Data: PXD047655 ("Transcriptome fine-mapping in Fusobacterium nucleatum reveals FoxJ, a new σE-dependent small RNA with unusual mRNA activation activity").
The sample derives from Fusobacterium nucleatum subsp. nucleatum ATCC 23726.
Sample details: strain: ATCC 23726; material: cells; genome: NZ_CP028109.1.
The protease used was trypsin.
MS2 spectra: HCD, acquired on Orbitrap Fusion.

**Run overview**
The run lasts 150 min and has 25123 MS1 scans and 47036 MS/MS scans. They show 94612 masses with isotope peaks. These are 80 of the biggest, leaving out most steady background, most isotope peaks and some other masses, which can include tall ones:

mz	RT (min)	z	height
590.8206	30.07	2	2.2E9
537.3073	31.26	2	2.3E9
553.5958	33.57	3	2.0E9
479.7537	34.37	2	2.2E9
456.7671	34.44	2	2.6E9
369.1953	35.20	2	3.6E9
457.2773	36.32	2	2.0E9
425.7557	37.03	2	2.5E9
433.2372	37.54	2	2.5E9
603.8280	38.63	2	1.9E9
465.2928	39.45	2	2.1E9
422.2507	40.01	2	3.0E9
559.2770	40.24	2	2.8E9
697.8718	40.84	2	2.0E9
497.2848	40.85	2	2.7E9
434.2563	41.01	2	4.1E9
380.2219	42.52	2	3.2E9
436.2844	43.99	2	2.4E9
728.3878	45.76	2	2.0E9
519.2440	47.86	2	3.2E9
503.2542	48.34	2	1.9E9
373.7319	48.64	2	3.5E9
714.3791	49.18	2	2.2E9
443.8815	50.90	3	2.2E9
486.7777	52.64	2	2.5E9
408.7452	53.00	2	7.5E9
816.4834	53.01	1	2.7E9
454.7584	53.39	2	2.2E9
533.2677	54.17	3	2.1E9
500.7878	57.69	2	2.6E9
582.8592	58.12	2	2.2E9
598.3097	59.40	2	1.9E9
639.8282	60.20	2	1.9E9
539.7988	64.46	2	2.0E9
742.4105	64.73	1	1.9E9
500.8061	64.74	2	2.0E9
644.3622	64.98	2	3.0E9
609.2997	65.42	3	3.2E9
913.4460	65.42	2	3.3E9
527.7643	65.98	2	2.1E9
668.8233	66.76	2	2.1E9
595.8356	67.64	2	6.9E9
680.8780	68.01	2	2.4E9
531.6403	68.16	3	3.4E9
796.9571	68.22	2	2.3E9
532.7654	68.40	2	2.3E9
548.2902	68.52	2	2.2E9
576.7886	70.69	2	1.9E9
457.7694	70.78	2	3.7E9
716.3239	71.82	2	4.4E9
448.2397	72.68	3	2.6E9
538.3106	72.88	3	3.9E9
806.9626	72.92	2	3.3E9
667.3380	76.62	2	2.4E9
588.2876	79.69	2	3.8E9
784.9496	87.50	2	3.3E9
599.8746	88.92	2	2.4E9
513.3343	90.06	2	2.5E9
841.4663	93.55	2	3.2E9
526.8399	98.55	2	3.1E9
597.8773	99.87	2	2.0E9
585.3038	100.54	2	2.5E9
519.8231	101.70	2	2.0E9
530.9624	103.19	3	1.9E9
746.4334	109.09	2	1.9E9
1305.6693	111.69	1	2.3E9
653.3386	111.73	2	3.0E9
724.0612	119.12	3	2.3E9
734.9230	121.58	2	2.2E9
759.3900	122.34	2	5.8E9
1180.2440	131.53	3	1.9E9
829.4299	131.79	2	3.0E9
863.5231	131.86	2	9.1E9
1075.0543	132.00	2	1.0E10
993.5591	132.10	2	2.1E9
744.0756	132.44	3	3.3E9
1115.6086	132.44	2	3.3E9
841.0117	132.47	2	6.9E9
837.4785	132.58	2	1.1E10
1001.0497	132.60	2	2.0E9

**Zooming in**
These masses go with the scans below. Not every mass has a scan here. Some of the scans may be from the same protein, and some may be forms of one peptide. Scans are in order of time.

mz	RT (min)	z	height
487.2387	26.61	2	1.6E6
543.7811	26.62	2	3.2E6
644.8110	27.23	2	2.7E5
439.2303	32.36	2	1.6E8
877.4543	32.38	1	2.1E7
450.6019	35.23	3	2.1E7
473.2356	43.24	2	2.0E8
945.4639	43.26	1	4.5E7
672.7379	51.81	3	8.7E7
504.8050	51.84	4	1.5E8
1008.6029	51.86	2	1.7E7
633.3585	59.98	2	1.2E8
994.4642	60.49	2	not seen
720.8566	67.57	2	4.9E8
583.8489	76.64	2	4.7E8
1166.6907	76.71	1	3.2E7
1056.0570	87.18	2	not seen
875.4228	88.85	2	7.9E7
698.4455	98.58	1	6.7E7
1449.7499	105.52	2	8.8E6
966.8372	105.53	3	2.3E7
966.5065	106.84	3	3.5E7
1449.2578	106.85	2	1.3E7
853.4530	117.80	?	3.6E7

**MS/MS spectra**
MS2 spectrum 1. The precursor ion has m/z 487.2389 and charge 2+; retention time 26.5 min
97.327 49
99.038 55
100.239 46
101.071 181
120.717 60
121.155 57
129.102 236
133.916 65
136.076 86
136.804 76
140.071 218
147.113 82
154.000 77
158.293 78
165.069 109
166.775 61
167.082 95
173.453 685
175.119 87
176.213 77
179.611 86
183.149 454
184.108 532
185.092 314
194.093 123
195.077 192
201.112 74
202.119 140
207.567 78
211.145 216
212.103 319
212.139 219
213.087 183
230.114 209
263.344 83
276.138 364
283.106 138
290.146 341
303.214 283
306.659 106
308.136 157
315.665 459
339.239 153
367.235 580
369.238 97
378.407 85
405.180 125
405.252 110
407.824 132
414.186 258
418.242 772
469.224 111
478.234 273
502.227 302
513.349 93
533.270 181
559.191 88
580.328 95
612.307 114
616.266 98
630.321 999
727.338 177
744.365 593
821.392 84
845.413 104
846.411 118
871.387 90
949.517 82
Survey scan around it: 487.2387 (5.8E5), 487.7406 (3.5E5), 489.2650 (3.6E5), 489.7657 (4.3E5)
Fragment annotation: 147.113: y1, 303.214: y2, 418.242: y3, 533.270: y4, 630.321: y5, 315.665: y5++, 744.365: y6, 845.413: y7, 230.114: b2, 414.186: b7++, 129.102: y1-H2O, 612.307: y5-H2O, 306.659: y5-H2O++, 727.338: y6-NH3, 212.103: b2-H2O, 213.087: b2-NH3, 405.180: b7-H2O++, 101.071: a1, 202.119: a2, 478.234: precursor-H2O++
ID: QTNPDDRK
Confidence: 0.99

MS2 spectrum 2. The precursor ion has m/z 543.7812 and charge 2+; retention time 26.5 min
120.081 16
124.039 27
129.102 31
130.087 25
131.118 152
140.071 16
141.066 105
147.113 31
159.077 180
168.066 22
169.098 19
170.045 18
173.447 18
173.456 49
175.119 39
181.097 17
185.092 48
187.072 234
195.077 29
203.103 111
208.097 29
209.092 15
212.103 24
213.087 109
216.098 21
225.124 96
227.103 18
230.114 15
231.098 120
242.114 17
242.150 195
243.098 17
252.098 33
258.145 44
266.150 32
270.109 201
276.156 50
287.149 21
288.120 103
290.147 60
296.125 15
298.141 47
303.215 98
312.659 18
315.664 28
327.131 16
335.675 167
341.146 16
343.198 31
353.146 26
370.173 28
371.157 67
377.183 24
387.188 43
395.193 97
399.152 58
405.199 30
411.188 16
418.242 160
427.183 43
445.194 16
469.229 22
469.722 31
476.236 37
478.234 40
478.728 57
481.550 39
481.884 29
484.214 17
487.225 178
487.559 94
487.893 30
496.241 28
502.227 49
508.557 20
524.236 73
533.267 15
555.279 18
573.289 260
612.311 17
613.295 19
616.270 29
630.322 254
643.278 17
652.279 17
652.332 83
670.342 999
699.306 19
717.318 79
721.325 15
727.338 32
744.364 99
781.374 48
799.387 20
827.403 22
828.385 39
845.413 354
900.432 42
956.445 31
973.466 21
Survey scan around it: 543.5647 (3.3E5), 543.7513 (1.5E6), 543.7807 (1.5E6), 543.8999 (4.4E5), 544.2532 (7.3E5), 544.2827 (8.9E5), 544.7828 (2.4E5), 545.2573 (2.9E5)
Against scan 1, this peptide measures about 113.08 Da heavier. The two peak together, so the shorter may have broken off the longer in the ion source. Shared peaks include that scan's y1, y2, y3, y4, y5, y5++, y6 and y7. Shifted by that mass: that scan's b2 to 343.198 (b3 here).
Fragment annotation: 147.113: y1, 303.215: y2, 418.242: y3, 533.267: y4, 630.322: y5, 315.664: y5++, 744.364: y6, 845.413: y7, 973.466: y8, 242.150: b2, 343.198: b3, 129.102: y1-H2O, 130.087: y1-NH3, 612.311: y5-H2O, 613.295: y5-NH3, 727.338: y6-NH3, 827.403: y7-H2O, 828.385: y7-NH3, 956.445: y8-NH3, 478.234: y8-H2O++, 478.728: y8-NH3++, 225.124: b2-NH3, 327.131: int(NPD), 484.214: int(PDDR)
ID: LQTNPDDRK
Confidence: 0.99

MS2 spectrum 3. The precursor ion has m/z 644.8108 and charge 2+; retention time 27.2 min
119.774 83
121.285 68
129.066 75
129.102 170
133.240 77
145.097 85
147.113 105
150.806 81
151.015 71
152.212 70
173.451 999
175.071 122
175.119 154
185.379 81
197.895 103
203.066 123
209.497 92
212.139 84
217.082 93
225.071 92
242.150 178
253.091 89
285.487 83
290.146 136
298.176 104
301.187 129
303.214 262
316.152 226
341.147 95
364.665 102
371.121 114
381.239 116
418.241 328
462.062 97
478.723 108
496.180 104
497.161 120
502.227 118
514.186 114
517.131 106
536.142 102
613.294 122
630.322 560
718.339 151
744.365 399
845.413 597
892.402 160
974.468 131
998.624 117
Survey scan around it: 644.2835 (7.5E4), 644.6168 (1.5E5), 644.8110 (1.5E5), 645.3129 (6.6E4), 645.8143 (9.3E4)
Compared with scan 2, this peptide measures about 202.06 Da heavier. The peaks in common include scan 2's y1, y2, y3, y5, y6 and y7.
Fragment annotation: 147.113: y1, 303.214: y2, 418.241: y3, 630.322: y5, 744.365: y6, 845.413: y7, 203.066: b2, 316.152: b3, 129.102: y1-H2O, 613.294: y5-NH3, 478.723: y8-NH3++, 175.071: a2
ID: SDLQTNPDDRK
Confidence: 0.99

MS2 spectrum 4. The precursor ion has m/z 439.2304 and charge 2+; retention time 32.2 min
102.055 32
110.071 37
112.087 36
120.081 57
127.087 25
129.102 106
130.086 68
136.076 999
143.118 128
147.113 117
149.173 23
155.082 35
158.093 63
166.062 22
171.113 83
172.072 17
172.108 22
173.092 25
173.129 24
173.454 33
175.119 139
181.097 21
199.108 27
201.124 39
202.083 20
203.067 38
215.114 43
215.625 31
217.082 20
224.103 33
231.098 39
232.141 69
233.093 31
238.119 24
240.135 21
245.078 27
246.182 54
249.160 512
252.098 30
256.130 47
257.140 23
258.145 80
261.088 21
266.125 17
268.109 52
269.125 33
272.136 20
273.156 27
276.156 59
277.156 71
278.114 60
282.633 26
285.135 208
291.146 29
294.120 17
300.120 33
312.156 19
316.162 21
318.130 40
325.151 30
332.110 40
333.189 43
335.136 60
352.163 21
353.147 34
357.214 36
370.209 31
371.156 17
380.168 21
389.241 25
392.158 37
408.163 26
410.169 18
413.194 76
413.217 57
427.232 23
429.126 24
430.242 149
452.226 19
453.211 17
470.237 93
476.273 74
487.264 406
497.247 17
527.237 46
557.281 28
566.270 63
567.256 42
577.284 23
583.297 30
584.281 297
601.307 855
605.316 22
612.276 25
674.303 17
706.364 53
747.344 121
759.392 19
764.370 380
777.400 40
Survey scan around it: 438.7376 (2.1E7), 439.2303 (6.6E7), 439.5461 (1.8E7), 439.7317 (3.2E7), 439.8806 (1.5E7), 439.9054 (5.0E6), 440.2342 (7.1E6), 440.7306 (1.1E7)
Fragment annotation: 175.119: y1, 232.141: y2, 333.189: y3, 430.242: y4, 215.625: y4++, 487.264: y5, 601.307: y6, 764.370: y7, 277.156: b2, 158.093: y1-NH3, 215.114: y2-NH3, 316.162: y3-NH3, 413.217: y4-NH3, 470.237: y5-NH3, 583.297: y6-H2O, 584.281: y6-NH3, 747.344: y7-NH3, 249.160: a2, 127.087: int(GP-CO), 155.082: int(GP), 171.113: int(PT-CO), 172.072: int(NG), 181.097: int(PT-H2O), 199.108: int(PT), 238.119: int(GPT-H2O), 256.130: int(GPT), 269.125: int(NGP), 278.114: int(YN), 335.136: int(YNG), 112.087: R-NH3 immonium, 136.076: Y immonium
ID: IYNGPTGR
Confidence: 0.99

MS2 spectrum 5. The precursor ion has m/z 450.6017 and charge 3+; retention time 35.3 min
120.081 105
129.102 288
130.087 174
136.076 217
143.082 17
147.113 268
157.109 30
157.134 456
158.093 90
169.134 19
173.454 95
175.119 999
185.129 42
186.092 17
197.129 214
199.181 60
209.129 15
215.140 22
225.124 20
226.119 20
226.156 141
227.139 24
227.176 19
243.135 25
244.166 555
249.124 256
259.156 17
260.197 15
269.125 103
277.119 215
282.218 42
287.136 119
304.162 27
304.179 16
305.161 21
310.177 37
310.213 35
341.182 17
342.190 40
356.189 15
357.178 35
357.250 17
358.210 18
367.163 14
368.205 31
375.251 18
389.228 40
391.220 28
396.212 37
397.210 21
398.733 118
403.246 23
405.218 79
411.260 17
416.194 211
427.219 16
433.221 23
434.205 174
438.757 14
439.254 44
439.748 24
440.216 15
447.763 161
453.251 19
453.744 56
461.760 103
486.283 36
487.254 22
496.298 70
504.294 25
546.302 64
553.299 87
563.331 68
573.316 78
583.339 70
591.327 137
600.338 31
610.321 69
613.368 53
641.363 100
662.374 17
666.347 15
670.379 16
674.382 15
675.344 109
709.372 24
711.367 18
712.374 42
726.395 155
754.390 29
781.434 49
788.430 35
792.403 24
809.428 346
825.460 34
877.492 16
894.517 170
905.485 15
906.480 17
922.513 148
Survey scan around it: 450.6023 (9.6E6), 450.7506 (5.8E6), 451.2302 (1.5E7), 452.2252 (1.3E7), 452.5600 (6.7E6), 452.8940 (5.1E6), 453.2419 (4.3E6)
Fragment annotation: 147.113: y1, 244.166: y2, 357.250: y3, 670.379: y6, 583.339: y10++, 389.228: y10+++, 185.129: b2, 129.102: y1-H2O, 130.087: y1-NH3, 226.156: y2-H2O, 227.139: y2-NH3, 157.134: a2, 368.205: int(PNR), 427.219: int(PSEI), 496.298: int(PNRK)
ID: AIPNRKPSEIPK
Confidence: 0.98

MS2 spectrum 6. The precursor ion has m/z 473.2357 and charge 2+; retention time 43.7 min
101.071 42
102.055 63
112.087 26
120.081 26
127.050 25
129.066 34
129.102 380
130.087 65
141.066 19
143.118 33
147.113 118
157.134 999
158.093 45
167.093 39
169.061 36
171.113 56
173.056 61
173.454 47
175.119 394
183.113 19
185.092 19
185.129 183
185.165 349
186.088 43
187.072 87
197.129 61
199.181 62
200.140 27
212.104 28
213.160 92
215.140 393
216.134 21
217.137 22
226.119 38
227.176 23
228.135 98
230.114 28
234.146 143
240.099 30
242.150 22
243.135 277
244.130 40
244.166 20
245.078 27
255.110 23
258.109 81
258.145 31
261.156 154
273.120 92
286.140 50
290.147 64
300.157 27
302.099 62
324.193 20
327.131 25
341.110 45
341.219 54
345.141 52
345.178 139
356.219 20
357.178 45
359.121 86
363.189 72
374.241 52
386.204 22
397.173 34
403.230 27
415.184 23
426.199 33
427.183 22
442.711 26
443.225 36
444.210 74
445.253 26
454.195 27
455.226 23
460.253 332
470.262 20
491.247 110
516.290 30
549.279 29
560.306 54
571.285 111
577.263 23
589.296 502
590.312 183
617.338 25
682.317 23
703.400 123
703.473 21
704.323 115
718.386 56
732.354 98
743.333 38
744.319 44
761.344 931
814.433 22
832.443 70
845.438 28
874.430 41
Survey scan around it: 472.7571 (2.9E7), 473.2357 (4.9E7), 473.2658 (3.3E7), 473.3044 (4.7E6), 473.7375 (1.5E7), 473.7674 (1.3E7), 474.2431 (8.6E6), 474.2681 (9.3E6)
Fragment annotation: 175.119: y1, 290.147: y2, 403.230: y3, 460.253: y4, 589.296: y5, 704.323: y6, 761.344: y7, 874.430: y8, 185.129: b2, 242.150: b3, 357.178: b4, 158.093: y1-NH3, 273.120: y2-NH3, 386.204: y3-NH3, 443.225: y4-NH3, 571.285: y5-H2O, 743.333: y7-H2O, 744.319: y7-NH3, 157.134: a2, 143.118: int(LG-CO), 169.061: int(EG-H2O), 171.113: int(LG), 173.056: int(GD), 187.072: int(EG), 245.078: int(DE), 286.140: int(LGD), 300.157: int(EGL), 302.099: int(GDE), 359.121: int(GDEG), 415.184: int(LGDE), 102.055: E immonium, 112.087: R-NH3 immonium
ID: ALGDEGLDR
Confidence: 0.99
Another precursor seems to contribute: IEIVQESK (2+), giving 147.113: y1, 234.146: y2, 243.135: b2, 356.219: b3, 363.189: y3, 491.247: y4, 590.312: y5, 703.400: y6, 832.443: y7

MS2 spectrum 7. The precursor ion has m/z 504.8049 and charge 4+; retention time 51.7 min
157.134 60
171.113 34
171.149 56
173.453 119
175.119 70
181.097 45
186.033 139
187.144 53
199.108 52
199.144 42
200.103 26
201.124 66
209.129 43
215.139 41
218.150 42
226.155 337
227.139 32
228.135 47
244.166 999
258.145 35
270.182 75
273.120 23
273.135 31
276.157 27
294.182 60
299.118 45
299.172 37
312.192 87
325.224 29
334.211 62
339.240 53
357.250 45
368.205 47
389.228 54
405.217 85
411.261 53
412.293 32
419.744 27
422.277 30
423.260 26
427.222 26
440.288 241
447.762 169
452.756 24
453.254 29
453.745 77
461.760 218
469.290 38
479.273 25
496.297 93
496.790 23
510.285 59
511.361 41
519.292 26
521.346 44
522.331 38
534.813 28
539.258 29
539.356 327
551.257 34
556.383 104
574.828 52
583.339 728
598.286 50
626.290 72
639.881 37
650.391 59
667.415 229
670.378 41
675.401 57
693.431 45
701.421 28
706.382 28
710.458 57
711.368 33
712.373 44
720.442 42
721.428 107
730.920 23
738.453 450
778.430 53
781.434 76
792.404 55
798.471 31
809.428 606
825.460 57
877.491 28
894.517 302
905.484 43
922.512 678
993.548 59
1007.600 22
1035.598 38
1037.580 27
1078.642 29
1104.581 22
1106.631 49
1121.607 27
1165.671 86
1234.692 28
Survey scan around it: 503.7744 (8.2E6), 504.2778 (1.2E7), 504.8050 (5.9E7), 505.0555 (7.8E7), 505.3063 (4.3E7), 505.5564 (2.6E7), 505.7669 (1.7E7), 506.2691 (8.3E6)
Relative to scan 5, this peptide measures about 666.41 Da heavier. The peaks in common include scan 5's y2, y3, y6, y10++ and y10+++.
Fragment annotation: 244.166: y2, 357.250: y3, 670.378: y6, 798.471: y7, 534.813: y9++, 1165.671: y10, 583.339: y10++, 389.228: y10+++, 639.881: y11++, 675.401: y12++, 226.155: b2, 440.288: b4, 539.356: b5, 270.182: b5++, 667.415: b6, 334.211: b6++, 738.453: b7, 227.139: y2-NH3, 339.240: y3-H2O, 574.828: y10-NH3++, 730.920: y13-NH3++, 209.129: b2-NH3, 422.277: b4-H2O, 423.260: b4-NH3, 521.346: b5-H2O, 522.331: b5-NH3, 650.391: b6-NH3, 720.442: b7-H2O, 721.428: b7-NH3, 412.293: a4, 511.361: a5, 710.458: a7, 171.113: int(PT-CO), 181.097: int(PT-H2O), 187.144: int(TI-CO), 199.108: int(PT), 200.103: int(QA), 215.139: int(TI), 228.135: int(VQ), 294.182: int(PTI-H2O), 299.172: int(VQA), 312.192: int(PTI), 368.205: int(PNR), 411.261: int(PTIV), 427.222: int(PSEI), 469.290: int(RKPS), 496.297: int(PNRK)
ID: KPTIVQAIPNRKPSEIPK
Confidence: 0.99

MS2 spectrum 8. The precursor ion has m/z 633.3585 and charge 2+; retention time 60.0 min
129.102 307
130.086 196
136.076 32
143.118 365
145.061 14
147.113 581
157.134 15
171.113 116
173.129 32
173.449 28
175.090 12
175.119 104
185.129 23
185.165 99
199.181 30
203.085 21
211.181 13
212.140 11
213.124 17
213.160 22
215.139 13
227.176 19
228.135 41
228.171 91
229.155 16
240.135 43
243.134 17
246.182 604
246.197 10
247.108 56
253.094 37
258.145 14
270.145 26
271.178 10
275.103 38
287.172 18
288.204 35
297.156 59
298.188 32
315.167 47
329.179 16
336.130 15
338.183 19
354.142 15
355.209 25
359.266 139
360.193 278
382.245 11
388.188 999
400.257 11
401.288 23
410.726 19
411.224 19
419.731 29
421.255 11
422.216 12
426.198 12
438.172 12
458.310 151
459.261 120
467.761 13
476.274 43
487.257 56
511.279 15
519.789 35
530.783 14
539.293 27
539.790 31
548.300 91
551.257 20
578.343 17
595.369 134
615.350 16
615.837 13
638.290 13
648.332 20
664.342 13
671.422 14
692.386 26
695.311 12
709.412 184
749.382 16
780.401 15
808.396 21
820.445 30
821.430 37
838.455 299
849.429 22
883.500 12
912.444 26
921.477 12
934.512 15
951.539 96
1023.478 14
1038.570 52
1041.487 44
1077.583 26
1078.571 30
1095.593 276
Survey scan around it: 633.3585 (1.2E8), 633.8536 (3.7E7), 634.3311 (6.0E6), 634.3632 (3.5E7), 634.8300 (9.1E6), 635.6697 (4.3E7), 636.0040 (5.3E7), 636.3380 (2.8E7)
Fragment annotation: 175.119: y1, 288.204: y2, 401.288: y3, 458.310: y4, 595.369: y5, 709.412: y6, 355.209: y6++, 838.455: y7, 419.731: y7++, 951.539: y8, 476.274: y8++, 1038.570: y9, 519.789: y9++, 1095.593: y10, 548.300: y10++, 171.113: b2, 228.135: b3, 315.167: b4, 808.396: b8, 271.178: y2-NH3, 578.343: y5-NH3, 692.386: y6-NH3, 820.445: y7-H2O, 821.430: y7-NH3, 410.726: y7-H2O++, 934.512: y8-NH3, 467.761: y8-NH3++, 511.279: y9-NH3++, 1077.583: y10-H2O, 1078.571: y10-NH3, 539.790: y10-NH3++, 297.156: b4-H2O, 143.118: a2, 287.172: a4, 780.401: a8, 240.135: int(IGS-H2O), 258.145: int(IGS), 421.255: int(HGLI), 422.216: int(NHGL), 438.172: int(ENHG), 411.224: y7-H2O++ isotope
ID: GIGSIENHGLIR
Confidence: 0.90

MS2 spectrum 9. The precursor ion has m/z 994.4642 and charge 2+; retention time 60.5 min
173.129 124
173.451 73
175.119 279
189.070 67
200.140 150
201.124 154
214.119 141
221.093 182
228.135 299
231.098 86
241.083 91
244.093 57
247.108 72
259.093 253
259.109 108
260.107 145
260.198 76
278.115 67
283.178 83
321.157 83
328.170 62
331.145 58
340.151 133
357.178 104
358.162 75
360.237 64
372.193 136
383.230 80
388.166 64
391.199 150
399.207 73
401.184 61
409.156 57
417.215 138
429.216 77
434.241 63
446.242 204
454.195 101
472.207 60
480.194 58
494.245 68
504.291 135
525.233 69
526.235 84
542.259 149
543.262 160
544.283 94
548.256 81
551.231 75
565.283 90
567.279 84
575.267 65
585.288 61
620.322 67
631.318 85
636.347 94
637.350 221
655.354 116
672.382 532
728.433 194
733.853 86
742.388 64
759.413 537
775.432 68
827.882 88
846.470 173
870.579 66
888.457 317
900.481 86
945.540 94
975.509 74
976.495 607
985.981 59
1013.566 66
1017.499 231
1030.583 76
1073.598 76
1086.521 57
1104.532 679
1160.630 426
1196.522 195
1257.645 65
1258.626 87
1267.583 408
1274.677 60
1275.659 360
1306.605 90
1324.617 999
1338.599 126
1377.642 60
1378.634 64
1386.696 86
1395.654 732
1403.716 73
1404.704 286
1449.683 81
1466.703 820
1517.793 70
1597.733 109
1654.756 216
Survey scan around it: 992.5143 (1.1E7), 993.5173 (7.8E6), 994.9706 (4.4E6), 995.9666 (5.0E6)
Fragment annotation: 360.237: y3, 504.291: y5, 672.382: y7, 759.413: y8, 888.457: y9, 1017.499: y10, 1104.532: y11, 1324.617: y13, 1395.654: y14, 1466.703: y15, 733.853: y15++, 1597.733: y16, 1654.756: y17, 827.882: y17++, 221.093: b2, 391.199: b4, 655.354: y7-NH3, 742.388: y8-NH3, 1086.521: y11-H2O, 1306.605: y13-H2O, 1377.642: y14-H2O, 1378.634: y14-NH3, 575.267: b6-H2O, 189.070: int(GM), 228.135: int(GIG), 231.098: int(EE-CO), 241.083: int(EE-H2O), 259.093: int(EE), 260.107: int(GMA), 331.145: int(GMAA)
ID: YGIGMAAGYSEESPAGSGRK
Confidence: 0.99

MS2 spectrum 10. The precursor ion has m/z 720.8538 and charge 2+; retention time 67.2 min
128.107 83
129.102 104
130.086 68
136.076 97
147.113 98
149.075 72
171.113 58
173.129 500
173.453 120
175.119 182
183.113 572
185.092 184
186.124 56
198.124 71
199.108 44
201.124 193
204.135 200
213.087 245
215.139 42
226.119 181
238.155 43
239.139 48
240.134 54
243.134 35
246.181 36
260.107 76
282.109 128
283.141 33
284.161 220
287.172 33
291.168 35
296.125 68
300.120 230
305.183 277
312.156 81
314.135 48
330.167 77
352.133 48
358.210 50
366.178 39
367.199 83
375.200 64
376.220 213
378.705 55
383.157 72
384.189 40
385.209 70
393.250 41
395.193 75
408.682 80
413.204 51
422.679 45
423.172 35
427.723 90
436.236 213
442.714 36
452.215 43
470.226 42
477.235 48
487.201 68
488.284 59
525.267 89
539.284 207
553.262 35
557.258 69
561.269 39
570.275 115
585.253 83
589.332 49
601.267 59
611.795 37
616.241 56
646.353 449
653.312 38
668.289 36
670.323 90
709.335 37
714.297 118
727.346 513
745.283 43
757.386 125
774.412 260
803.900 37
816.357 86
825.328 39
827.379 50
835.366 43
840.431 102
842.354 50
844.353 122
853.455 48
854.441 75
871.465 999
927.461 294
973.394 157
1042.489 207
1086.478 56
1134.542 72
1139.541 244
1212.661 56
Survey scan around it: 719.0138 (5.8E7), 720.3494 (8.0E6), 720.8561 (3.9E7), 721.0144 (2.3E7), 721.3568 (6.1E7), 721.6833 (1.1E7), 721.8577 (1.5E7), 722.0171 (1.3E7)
Fragment annotation: 147.113: y1, 204.135: y2, 305.183: y3, 376.220: y4, 539.284: y5, 670.323: y6, 727.346: y7, 840.431: y8, 927.461: y9, 1042.489: y10, 1139.541: y11, 570.275: y11++, 201.124: b2, 129.102: y1-H2O, 130.086: y1-NH3, 186.124: y2-H2O, 287.172: y3-H2O, 358.210: y4-H2O, 709.335: y7-H2O, 561.269: y11-H2O++, 611.795: y12-H2O++, 183.113: b2-H2O, 284.161: b3-H2O, 173.129: a2, 282.109: int(PDS-H2O), 296.125: int(TPD-H2O), 300.120: int(PDS), 314.135: int(TPD), 352.133: int(GMY), 413.204: int(PDSI), 423.172: int(GMYA), 470.226: int(PDSIG), 601.267: int(PDSIGM), 136.076: Y immonium
ID: VTTPDSIGMYATGK
Confidence: 0.99

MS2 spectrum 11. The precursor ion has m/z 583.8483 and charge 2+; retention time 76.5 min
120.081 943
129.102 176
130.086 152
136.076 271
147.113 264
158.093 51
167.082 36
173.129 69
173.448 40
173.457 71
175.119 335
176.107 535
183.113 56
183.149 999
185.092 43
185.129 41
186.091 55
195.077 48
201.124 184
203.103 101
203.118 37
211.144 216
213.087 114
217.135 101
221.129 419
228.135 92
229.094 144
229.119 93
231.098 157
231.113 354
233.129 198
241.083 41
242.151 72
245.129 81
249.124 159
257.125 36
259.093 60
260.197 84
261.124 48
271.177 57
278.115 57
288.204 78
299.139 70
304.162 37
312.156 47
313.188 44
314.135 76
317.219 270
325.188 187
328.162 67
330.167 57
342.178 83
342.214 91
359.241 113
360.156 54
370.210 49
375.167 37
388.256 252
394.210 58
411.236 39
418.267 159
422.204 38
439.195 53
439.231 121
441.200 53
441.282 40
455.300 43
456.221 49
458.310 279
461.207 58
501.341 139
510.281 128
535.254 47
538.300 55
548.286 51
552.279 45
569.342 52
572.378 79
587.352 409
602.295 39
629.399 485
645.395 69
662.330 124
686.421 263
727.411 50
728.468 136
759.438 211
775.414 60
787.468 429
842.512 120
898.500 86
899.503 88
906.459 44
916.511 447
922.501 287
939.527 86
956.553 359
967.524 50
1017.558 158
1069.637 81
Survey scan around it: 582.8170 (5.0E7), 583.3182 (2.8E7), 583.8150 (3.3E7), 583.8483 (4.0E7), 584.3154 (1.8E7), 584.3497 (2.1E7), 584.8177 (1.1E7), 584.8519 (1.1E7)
Fragment annotation: 147.113: y1, 260.197: y2, 317.219: y3, 388.256: y4, 501.341: y5, 572.378: y6, 629.399: y7, 728.468: y8, 842.512: y9, 956.553: y10, 1069.637: y11, 211.144: b2, 325.188: b3, 439.231: b4, 538.300: b5, 129.102: y1-H2O, 130.086: y1-NH3, 939.527: y10-NH3, 422.204: b4-NH3, 183.149: a2, 411.236: a4, 228.135: int(VGA), 242.151: int(GAL), 313.188: int(GALA), 328.162: int(NNV), 342.178: int(INN)
ID: PINNVGALAGLK
Confidence: 0.99

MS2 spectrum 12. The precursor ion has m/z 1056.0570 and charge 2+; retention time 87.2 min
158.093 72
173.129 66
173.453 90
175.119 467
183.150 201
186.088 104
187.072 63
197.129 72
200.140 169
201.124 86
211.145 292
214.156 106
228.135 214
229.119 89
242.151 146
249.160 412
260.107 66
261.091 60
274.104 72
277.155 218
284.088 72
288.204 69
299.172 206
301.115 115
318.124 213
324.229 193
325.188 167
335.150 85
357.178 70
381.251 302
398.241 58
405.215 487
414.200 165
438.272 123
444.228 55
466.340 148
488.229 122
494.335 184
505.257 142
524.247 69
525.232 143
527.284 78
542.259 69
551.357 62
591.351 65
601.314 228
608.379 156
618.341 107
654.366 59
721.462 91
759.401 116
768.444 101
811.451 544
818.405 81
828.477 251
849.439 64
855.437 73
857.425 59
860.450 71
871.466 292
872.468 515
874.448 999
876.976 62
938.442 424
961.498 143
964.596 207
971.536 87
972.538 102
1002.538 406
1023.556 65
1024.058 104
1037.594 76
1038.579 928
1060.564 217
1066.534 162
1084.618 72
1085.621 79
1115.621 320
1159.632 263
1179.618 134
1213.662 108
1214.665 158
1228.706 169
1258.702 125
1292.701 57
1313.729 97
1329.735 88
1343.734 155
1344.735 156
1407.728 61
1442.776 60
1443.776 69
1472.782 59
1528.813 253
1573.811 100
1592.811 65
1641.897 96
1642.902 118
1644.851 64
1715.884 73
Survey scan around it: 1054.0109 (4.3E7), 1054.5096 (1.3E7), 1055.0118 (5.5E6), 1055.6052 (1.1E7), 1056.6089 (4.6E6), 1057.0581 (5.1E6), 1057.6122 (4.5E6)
Fragment annotation: 175.119: y1, 288.204: y2, 938.442: y7, 1066.534: y8, 1179.618: y9, 1292.701: y10, 1407.728: y11, 1592.811: y13, 277.155: b2, 405.215: b3, 818.405: b7, 158.093: y1-NH3, 874.448: y7-CH4SO, 1002.538: y8-CH4SO, 1115.621: y9-CH4SO, 1228.706: y10-CH4SO, 1343.734: y11-CH4SO, 759.401: y12-H2O++, 1641.897: y14-CH4SO, 1528.813: b13-H2O, 249.160: a2, 1023.556: precursor-CH4SO++, 1024.058: precursor-CH4SO++ isotope, 1344.735: y11-CH4SO isotope, 1642.902: y14-CH4SO isotope
ID: YIQLGQDIIKPYNEM[Oxidation]IR at M+1
Confidence: 0.99

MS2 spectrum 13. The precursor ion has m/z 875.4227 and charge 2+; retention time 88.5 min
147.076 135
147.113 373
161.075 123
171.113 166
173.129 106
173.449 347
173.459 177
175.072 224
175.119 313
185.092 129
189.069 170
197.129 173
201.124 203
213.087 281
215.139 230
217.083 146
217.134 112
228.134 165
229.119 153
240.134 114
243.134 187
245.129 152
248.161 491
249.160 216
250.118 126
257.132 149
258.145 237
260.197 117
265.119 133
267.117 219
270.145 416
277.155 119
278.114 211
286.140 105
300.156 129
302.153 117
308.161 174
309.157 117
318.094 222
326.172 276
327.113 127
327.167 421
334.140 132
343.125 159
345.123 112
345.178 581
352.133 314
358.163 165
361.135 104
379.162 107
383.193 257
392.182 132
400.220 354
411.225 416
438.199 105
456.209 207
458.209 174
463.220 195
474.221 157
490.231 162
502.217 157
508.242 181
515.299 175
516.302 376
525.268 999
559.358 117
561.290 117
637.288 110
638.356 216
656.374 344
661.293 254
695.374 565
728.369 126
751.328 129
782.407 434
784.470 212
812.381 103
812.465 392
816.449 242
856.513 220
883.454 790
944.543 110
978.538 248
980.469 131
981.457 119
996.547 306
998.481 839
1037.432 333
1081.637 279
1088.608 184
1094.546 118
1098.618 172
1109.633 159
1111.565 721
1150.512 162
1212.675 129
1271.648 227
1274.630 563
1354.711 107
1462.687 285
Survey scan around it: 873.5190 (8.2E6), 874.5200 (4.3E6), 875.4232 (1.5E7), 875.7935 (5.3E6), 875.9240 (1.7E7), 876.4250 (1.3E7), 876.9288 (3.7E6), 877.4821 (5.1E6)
Fragment annotation: 147.113: y1, 248.161: y2, 411.225: y3, 525.268: y4, 638.356: y5, 695.374: y6, 782.407: y7, 883.454: y8, 998.481: y9, 1111.565: y10, 1274.630: y11, 1462.687: y13, 175.072: b2, 345.178: b4, 508.242: y4-NH3, 980.469: y9-H2O, 981.457: y9-NH3, 1094.546: y10-NH3, 270.145: b3-H2O, 327.167: b4-H2O, 458.209: b5-H2O, 147.076: a2, 240.134: int(SIG-H2O), 258.145: int(SIG), 302.153: int(IGM), 352.133: int(GMY), 361.135: int(DTSG), 379.162: int(NYT), 392.182: int(YLD)
ID: SSIGMYLDTSGINYTK
Confidence: 0.99

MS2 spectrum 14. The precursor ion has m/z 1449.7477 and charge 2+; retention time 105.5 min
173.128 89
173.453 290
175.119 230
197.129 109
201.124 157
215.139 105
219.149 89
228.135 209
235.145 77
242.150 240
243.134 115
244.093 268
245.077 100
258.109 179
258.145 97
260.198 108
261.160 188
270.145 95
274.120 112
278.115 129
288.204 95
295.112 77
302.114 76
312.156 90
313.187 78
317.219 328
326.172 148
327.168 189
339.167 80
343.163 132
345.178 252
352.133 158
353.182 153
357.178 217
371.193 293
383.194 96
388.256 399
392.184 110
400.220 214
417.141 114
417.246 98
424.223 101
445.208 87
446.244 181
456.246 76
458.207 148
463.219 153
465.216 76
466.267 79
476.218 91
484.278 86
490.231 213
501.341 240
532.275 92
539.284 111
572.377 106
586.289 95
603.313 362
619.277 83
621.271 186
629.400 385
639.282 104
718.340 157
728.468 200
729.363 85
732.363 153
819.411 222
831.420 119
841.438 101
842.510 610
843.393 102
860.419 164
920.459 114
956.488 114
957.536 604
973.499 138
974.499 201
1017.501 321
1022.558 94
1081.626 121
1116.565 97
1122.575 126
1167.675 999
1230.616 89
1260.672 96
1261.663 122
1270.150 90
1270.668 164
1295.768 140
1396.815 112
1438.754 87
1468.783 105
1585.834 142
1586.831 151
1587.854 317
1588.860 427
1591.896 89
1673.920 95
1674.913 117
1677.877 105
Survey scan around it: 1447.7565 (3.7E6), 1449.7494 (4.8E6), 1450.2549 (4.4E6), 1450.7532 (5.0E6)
Compared with scan 13, this peptide measures about 1148.65 Da heavier. Recurring here: scan 13's b4. Moved by the same mass: that scan's y1 to 1295.768 (y13 here), y2 to 1396.815 (y14 here), y4 to 1673.920 (y16 here).
Fragment annotation: 260.198: y2, 317.219: y3, 388.256: y4, 501.341: y5, 572.377: y6, 629.400: y7, 728.468: y8, 842.510: y9, 957.536: y10, 1167.675: y12, 1295.768: y13, 1396.815: y14, 1673.920: y16, 345.178: b4, 476.218: b5, 639.282: b6, 270.145: b3-H2O, 327.168: b4-H2O, 458.207: b5-H2O, 621.271: b6-H2O, 228.135: int(VGA), 242.150: int(GAL), 258.145: int(SIG), 313.187: int(GALA), 326.172: int(PIN[Deamidated]), 343.163: int(IN[Deamidated]N), 352.133: int(GMY), 392.184: int(YLD), 465.216: int(IGMY), 539.284: int(PIN[Deamidated]NV), 1674.913: y16 isotope
ID: SSIGMYLDTSGINYTKPIN[Deamidated]NVGALAGLK
Confidence: 0.95

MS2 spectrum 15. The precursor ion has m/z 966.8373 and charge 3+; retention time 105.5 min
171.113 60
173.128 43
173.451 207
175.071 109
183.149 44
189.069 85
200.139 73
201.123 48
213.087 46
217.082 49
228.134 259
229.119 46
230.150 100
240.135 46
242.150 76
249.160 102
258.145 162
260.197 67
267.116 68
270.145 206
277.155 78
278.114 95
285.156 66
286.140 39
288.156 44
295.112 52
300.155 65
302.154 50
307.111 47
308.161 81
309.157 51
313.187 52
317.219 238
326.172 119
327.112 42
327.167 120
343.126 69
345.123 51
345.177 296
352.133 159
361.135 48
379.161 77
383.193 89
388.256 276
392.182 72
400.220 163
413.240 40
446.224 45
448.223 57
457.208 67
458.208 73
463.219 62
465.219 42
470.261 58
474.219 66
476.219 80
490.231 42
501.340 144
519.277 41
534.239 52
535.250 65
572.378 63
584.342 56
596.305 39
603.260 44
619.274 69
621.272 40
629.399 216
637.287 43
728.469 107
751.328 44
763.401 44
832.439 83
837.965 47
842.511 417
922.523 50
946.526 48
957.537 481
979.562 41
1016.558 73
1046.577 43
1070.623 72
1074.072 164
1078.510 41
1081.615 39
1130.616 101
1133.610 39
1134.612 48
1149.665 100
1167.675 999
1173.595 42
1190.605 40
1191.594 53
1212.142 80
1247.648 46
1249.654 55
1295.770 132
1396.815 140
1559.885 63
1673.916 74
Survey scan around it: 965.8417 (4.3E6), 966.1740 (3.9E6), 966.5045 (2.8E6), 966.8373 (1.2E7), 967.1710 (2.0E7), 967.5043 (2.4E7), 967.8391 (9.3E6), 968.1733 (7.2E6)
Same neutral mass as scan 14, in a different charge state and at about the same time. Recurring here: scan 14's y7, y8, y9, y10, y12, y13, y14 and y16.
Fragment annotation: 260.197: y2, 317.219: y3, 388.256: y4, 501.340: y5, 572.378: y6, 629.399: y7, 728.469: y8, 842.511: y9, 957.537: y10, 1070.623: y11, 1167.675: y12, 584.342: y12++, 1295.770: y13, 1396.815: y14, 1559.885: y15, 1673.916: y16, 922.523: y18++, 1016.558: y20++, 1074.072: y21++, 1130.616: y22++, 1212.142: y23++, 175.071: b2, 288.156: b3, 345.177: b4, 476.219: b5, 270.145: b3-H2O, 327.167: b4-H2O, 458.208: b5-H2O, 621.272: b6-H2O, 448.223: a5, 171.113: int(IG), 173.128: int(SI-CO), 189.069: int(GM), 200.139: int(IN-CO), 201.123: int(SI), 217.082: int(DT), 228.134: int(IN), 229.119: int(LD), 230.150: int(TK), 240.135: int(SIG-H2O), 242.150: int(GAL), 249.160: int(YL-CO), 258.145: int(SIG), 267.116: int(MY-CO), 277.155: int(YL), 278.114: int(NY), 285.156: int(GIN), 295.112: int(MY), 302.154: int(IGM), 313.187: int(GALA), 326.172: int(PIN[Deamidated]), 352.133: int(GMY), 361.135: int(DTSG), 379.161: int(NYT), 392.182: int(YLD), 465.219: int(IGMY), 596.305: int(PIN[Deamidated]NVG)
ID: SSIGMYLDTSGINYTKPIN[Deamidated]NVGALAGLK
Confidence: 0.95

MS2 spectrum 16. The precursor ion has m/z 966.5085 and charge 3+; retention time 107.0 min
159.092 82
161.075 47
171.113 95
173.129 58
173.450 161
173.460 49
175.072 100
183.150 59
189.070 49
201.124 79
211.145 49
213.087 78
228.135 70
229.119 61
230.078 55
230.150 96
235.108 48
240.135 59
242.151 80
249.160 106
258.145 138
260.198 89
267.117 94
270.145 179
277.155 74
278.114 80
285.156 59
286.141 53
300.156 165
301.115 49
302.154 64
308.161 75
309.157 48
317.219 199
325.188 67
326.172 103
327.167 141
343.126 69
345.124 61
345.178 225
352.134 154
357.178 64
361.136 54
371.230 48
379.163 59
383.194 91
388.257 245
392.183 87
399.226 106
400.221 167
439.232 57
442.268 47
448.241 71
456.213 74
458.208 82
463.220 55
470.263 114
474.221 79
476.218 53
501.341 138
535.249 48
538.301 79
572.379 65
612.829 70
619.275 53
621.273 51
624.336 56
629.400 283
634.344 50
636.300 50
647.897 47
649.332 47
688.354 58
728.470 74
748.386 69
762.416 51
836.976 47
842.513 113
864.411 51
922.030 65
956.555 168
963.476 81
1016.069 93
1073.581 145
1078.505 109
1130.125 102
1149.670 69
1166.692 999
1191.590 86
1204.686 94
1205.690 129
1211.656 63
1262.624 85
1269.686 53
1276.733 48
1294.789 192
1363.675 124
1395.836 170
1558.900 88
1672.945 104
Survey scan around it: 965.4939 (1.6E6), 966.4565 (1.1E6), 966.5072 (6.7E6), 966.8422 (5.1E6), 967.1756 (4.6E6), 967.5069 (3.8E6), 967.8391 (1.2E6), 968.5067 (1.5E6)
Against scan 14, this peptide measures about 0.98 Da lighter. Shared peaks include that scan's y2, y3, y4, y5, y6, y7, y8 and y9. Moved by the same mass: that scan's y10 to 956.555, y12 to 1166.692, y13 to 1294.789, y14 to 1395.836, y16 to 1672.945.
Fragment annotation: 260.198: y2, 317.219: y3, 388.257: y4, 501.341: y5, 572.379: y6, 629.400: y7, 728.470: y8, 842.513: y9, 956.555: y10, 1166.692: y12, 1294.789: y13, 647.897: y13++, 1395.836: y14, 1558.900: y15, 1672.945: y16, 836.976: y16++, 922.030: y18++, 1016.069: y20++, 1073.581: y21++, 1130.125: y22++, 1211.656: y23++, 175.072: b2, 345.178: b4, 476.218: b5, 371.230: y4-NH3, 470.263: y10-NH3++, 1149.670: y12-NH3, 270.145: b3-H2O, 327.167: b4-H2O, 458.208: b5-H2O, 621.273: b6-H2O, 161.075: int(GM-CO), 171.113: int(IG), 173.129: int(SI-CO), 183.150: int(PI-CO), 189.070: int(GM), 201.124: int(SI), 211.145: int(PI), 228.135: int(IN), 229.119: int(LD), 230.150: int(TK), 240.135: int(SIG-H2O), 242.151: int(GAL), 249.160: int(YL-CO), 258.145: int(SIG), 277.155: int(YL), 278.114: int(NY), 285.156: int(GIN), 302.154: int(IGM), 325.188: int(PIN), 352.134: int(GMY), 361.136: int(DTSG), 379.163: int(NYT), 392.183: int(YLD), 439.232: int(PINN), 538.301: int(PINNV)
ID: SSIGMYLDTSGINYTKPINNVGALAGLK
Confidence: 0.99

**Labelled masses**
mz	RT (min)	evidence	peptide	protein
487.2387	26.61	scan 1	QTNPDDRK	Autotransporter beta-domain protein (D5RDJ8)
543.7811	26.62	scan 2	LQTNPDDRK	Autotransporter beta-domain protein (D5RDJ8)
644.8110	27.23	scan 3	SDLQTNPDDRK	Autotransporter beta-domain protein (D5RDJ8)
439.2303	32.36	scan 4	IYNGPTGR	Autotransporter beta-domain protein (D5RDJ8)
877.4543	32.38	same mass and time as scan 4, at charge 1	IYNGPTGR	Autotransporter beta-domain protein (D5RDJ8)
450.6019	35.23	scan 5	AIPNRKPSEIPK	Autotransporter beta-domain protein (D5RDJ8)
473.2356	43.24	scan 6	ALGDEGLDR	Autotransporter beta-domain protein (D5RDJ8)
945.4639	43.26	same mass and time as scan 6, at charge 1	ALGDEGLDR	Autotransporter beta-domain protein (D5RDJ8)
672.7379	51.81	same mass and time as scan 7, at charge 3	KPTIVQAIPNRKPSEIPK	Autotransporter beta-domain protein (D5RDJ8)
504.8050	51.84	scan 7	KPTIVQAIPNRKPSEIPK	Autotransporter beta-domain protein (D5RDJ8)
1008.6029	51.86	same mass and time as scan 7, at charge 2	KPTIVQAIPNRKPSEIPK	Autotransporter beta-domain protein (D5RDJ8)
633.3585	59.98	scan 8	GIGSIENHGLIR	Autotransporter beta-domain protein (D5RDJ8)
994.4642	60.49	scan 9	YGIGMAAGYSEESPAGSGRK	Autotransporter beta-domain protein (D5RDJ8)
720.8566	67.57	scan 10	VTTPDSIGMYATGK	Autotransporter beta-domain protein (D5RDJ8)
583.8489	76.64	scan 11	PINNVGALAGLK	Autotransporter beta-domain protein (D5RDJ8)
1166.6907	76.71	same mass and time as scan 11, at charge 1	PINNVGALAGLK	Autotransporter beta-domain protein (D5RDJ8)
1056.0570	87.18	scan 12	YIQLGQDIIKPYNEM[Oxidation]IR at M+1	Autotransporter beta-domain protein (D5RDJ8)
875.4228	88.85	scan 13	SSIGMYLDTSGINYTK	Autotransporter beta-domain protein (D5RDJ8)
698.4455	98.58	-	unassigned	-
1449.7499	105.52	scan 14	SSIGMYLDTSGINYTKPIN[Deamidated]NVGALAGLK	Autotransporter beta-domain protein (D5RDJ8)
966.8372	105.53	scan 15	SSIGMYLDTSGINYTKPIN[Deamidated]NVGALAGLK	Autotransporter beta-domain protein (D5RDJ8)
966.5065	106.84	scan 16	SSIGMYLDTSGINYTKPINNVGALAGLK	Autotransporter beta-domain protein (D5RDJ8)
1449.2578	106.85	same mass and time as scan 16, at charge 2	SSIGMYLDTSGINYTKPINNVGALAGLK	Autotransporter beta-domain protein (D5RDJ8)
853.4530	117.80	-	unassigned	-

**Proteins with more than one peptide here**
- Scans 1, 2, 3, 4, 5, 6, 7, 8, 9, 10, 11, 12, 13, 14, 15 and 16: 14 peptides of Autotransporter beta-domain protein (HMPREF0397_1283, D5RDJ8). These scans cover residues 1681-1711, 1715-1740, 1744-1751, 1847-1855, 1877-1922 and 1940-1956 of its 2368 residues.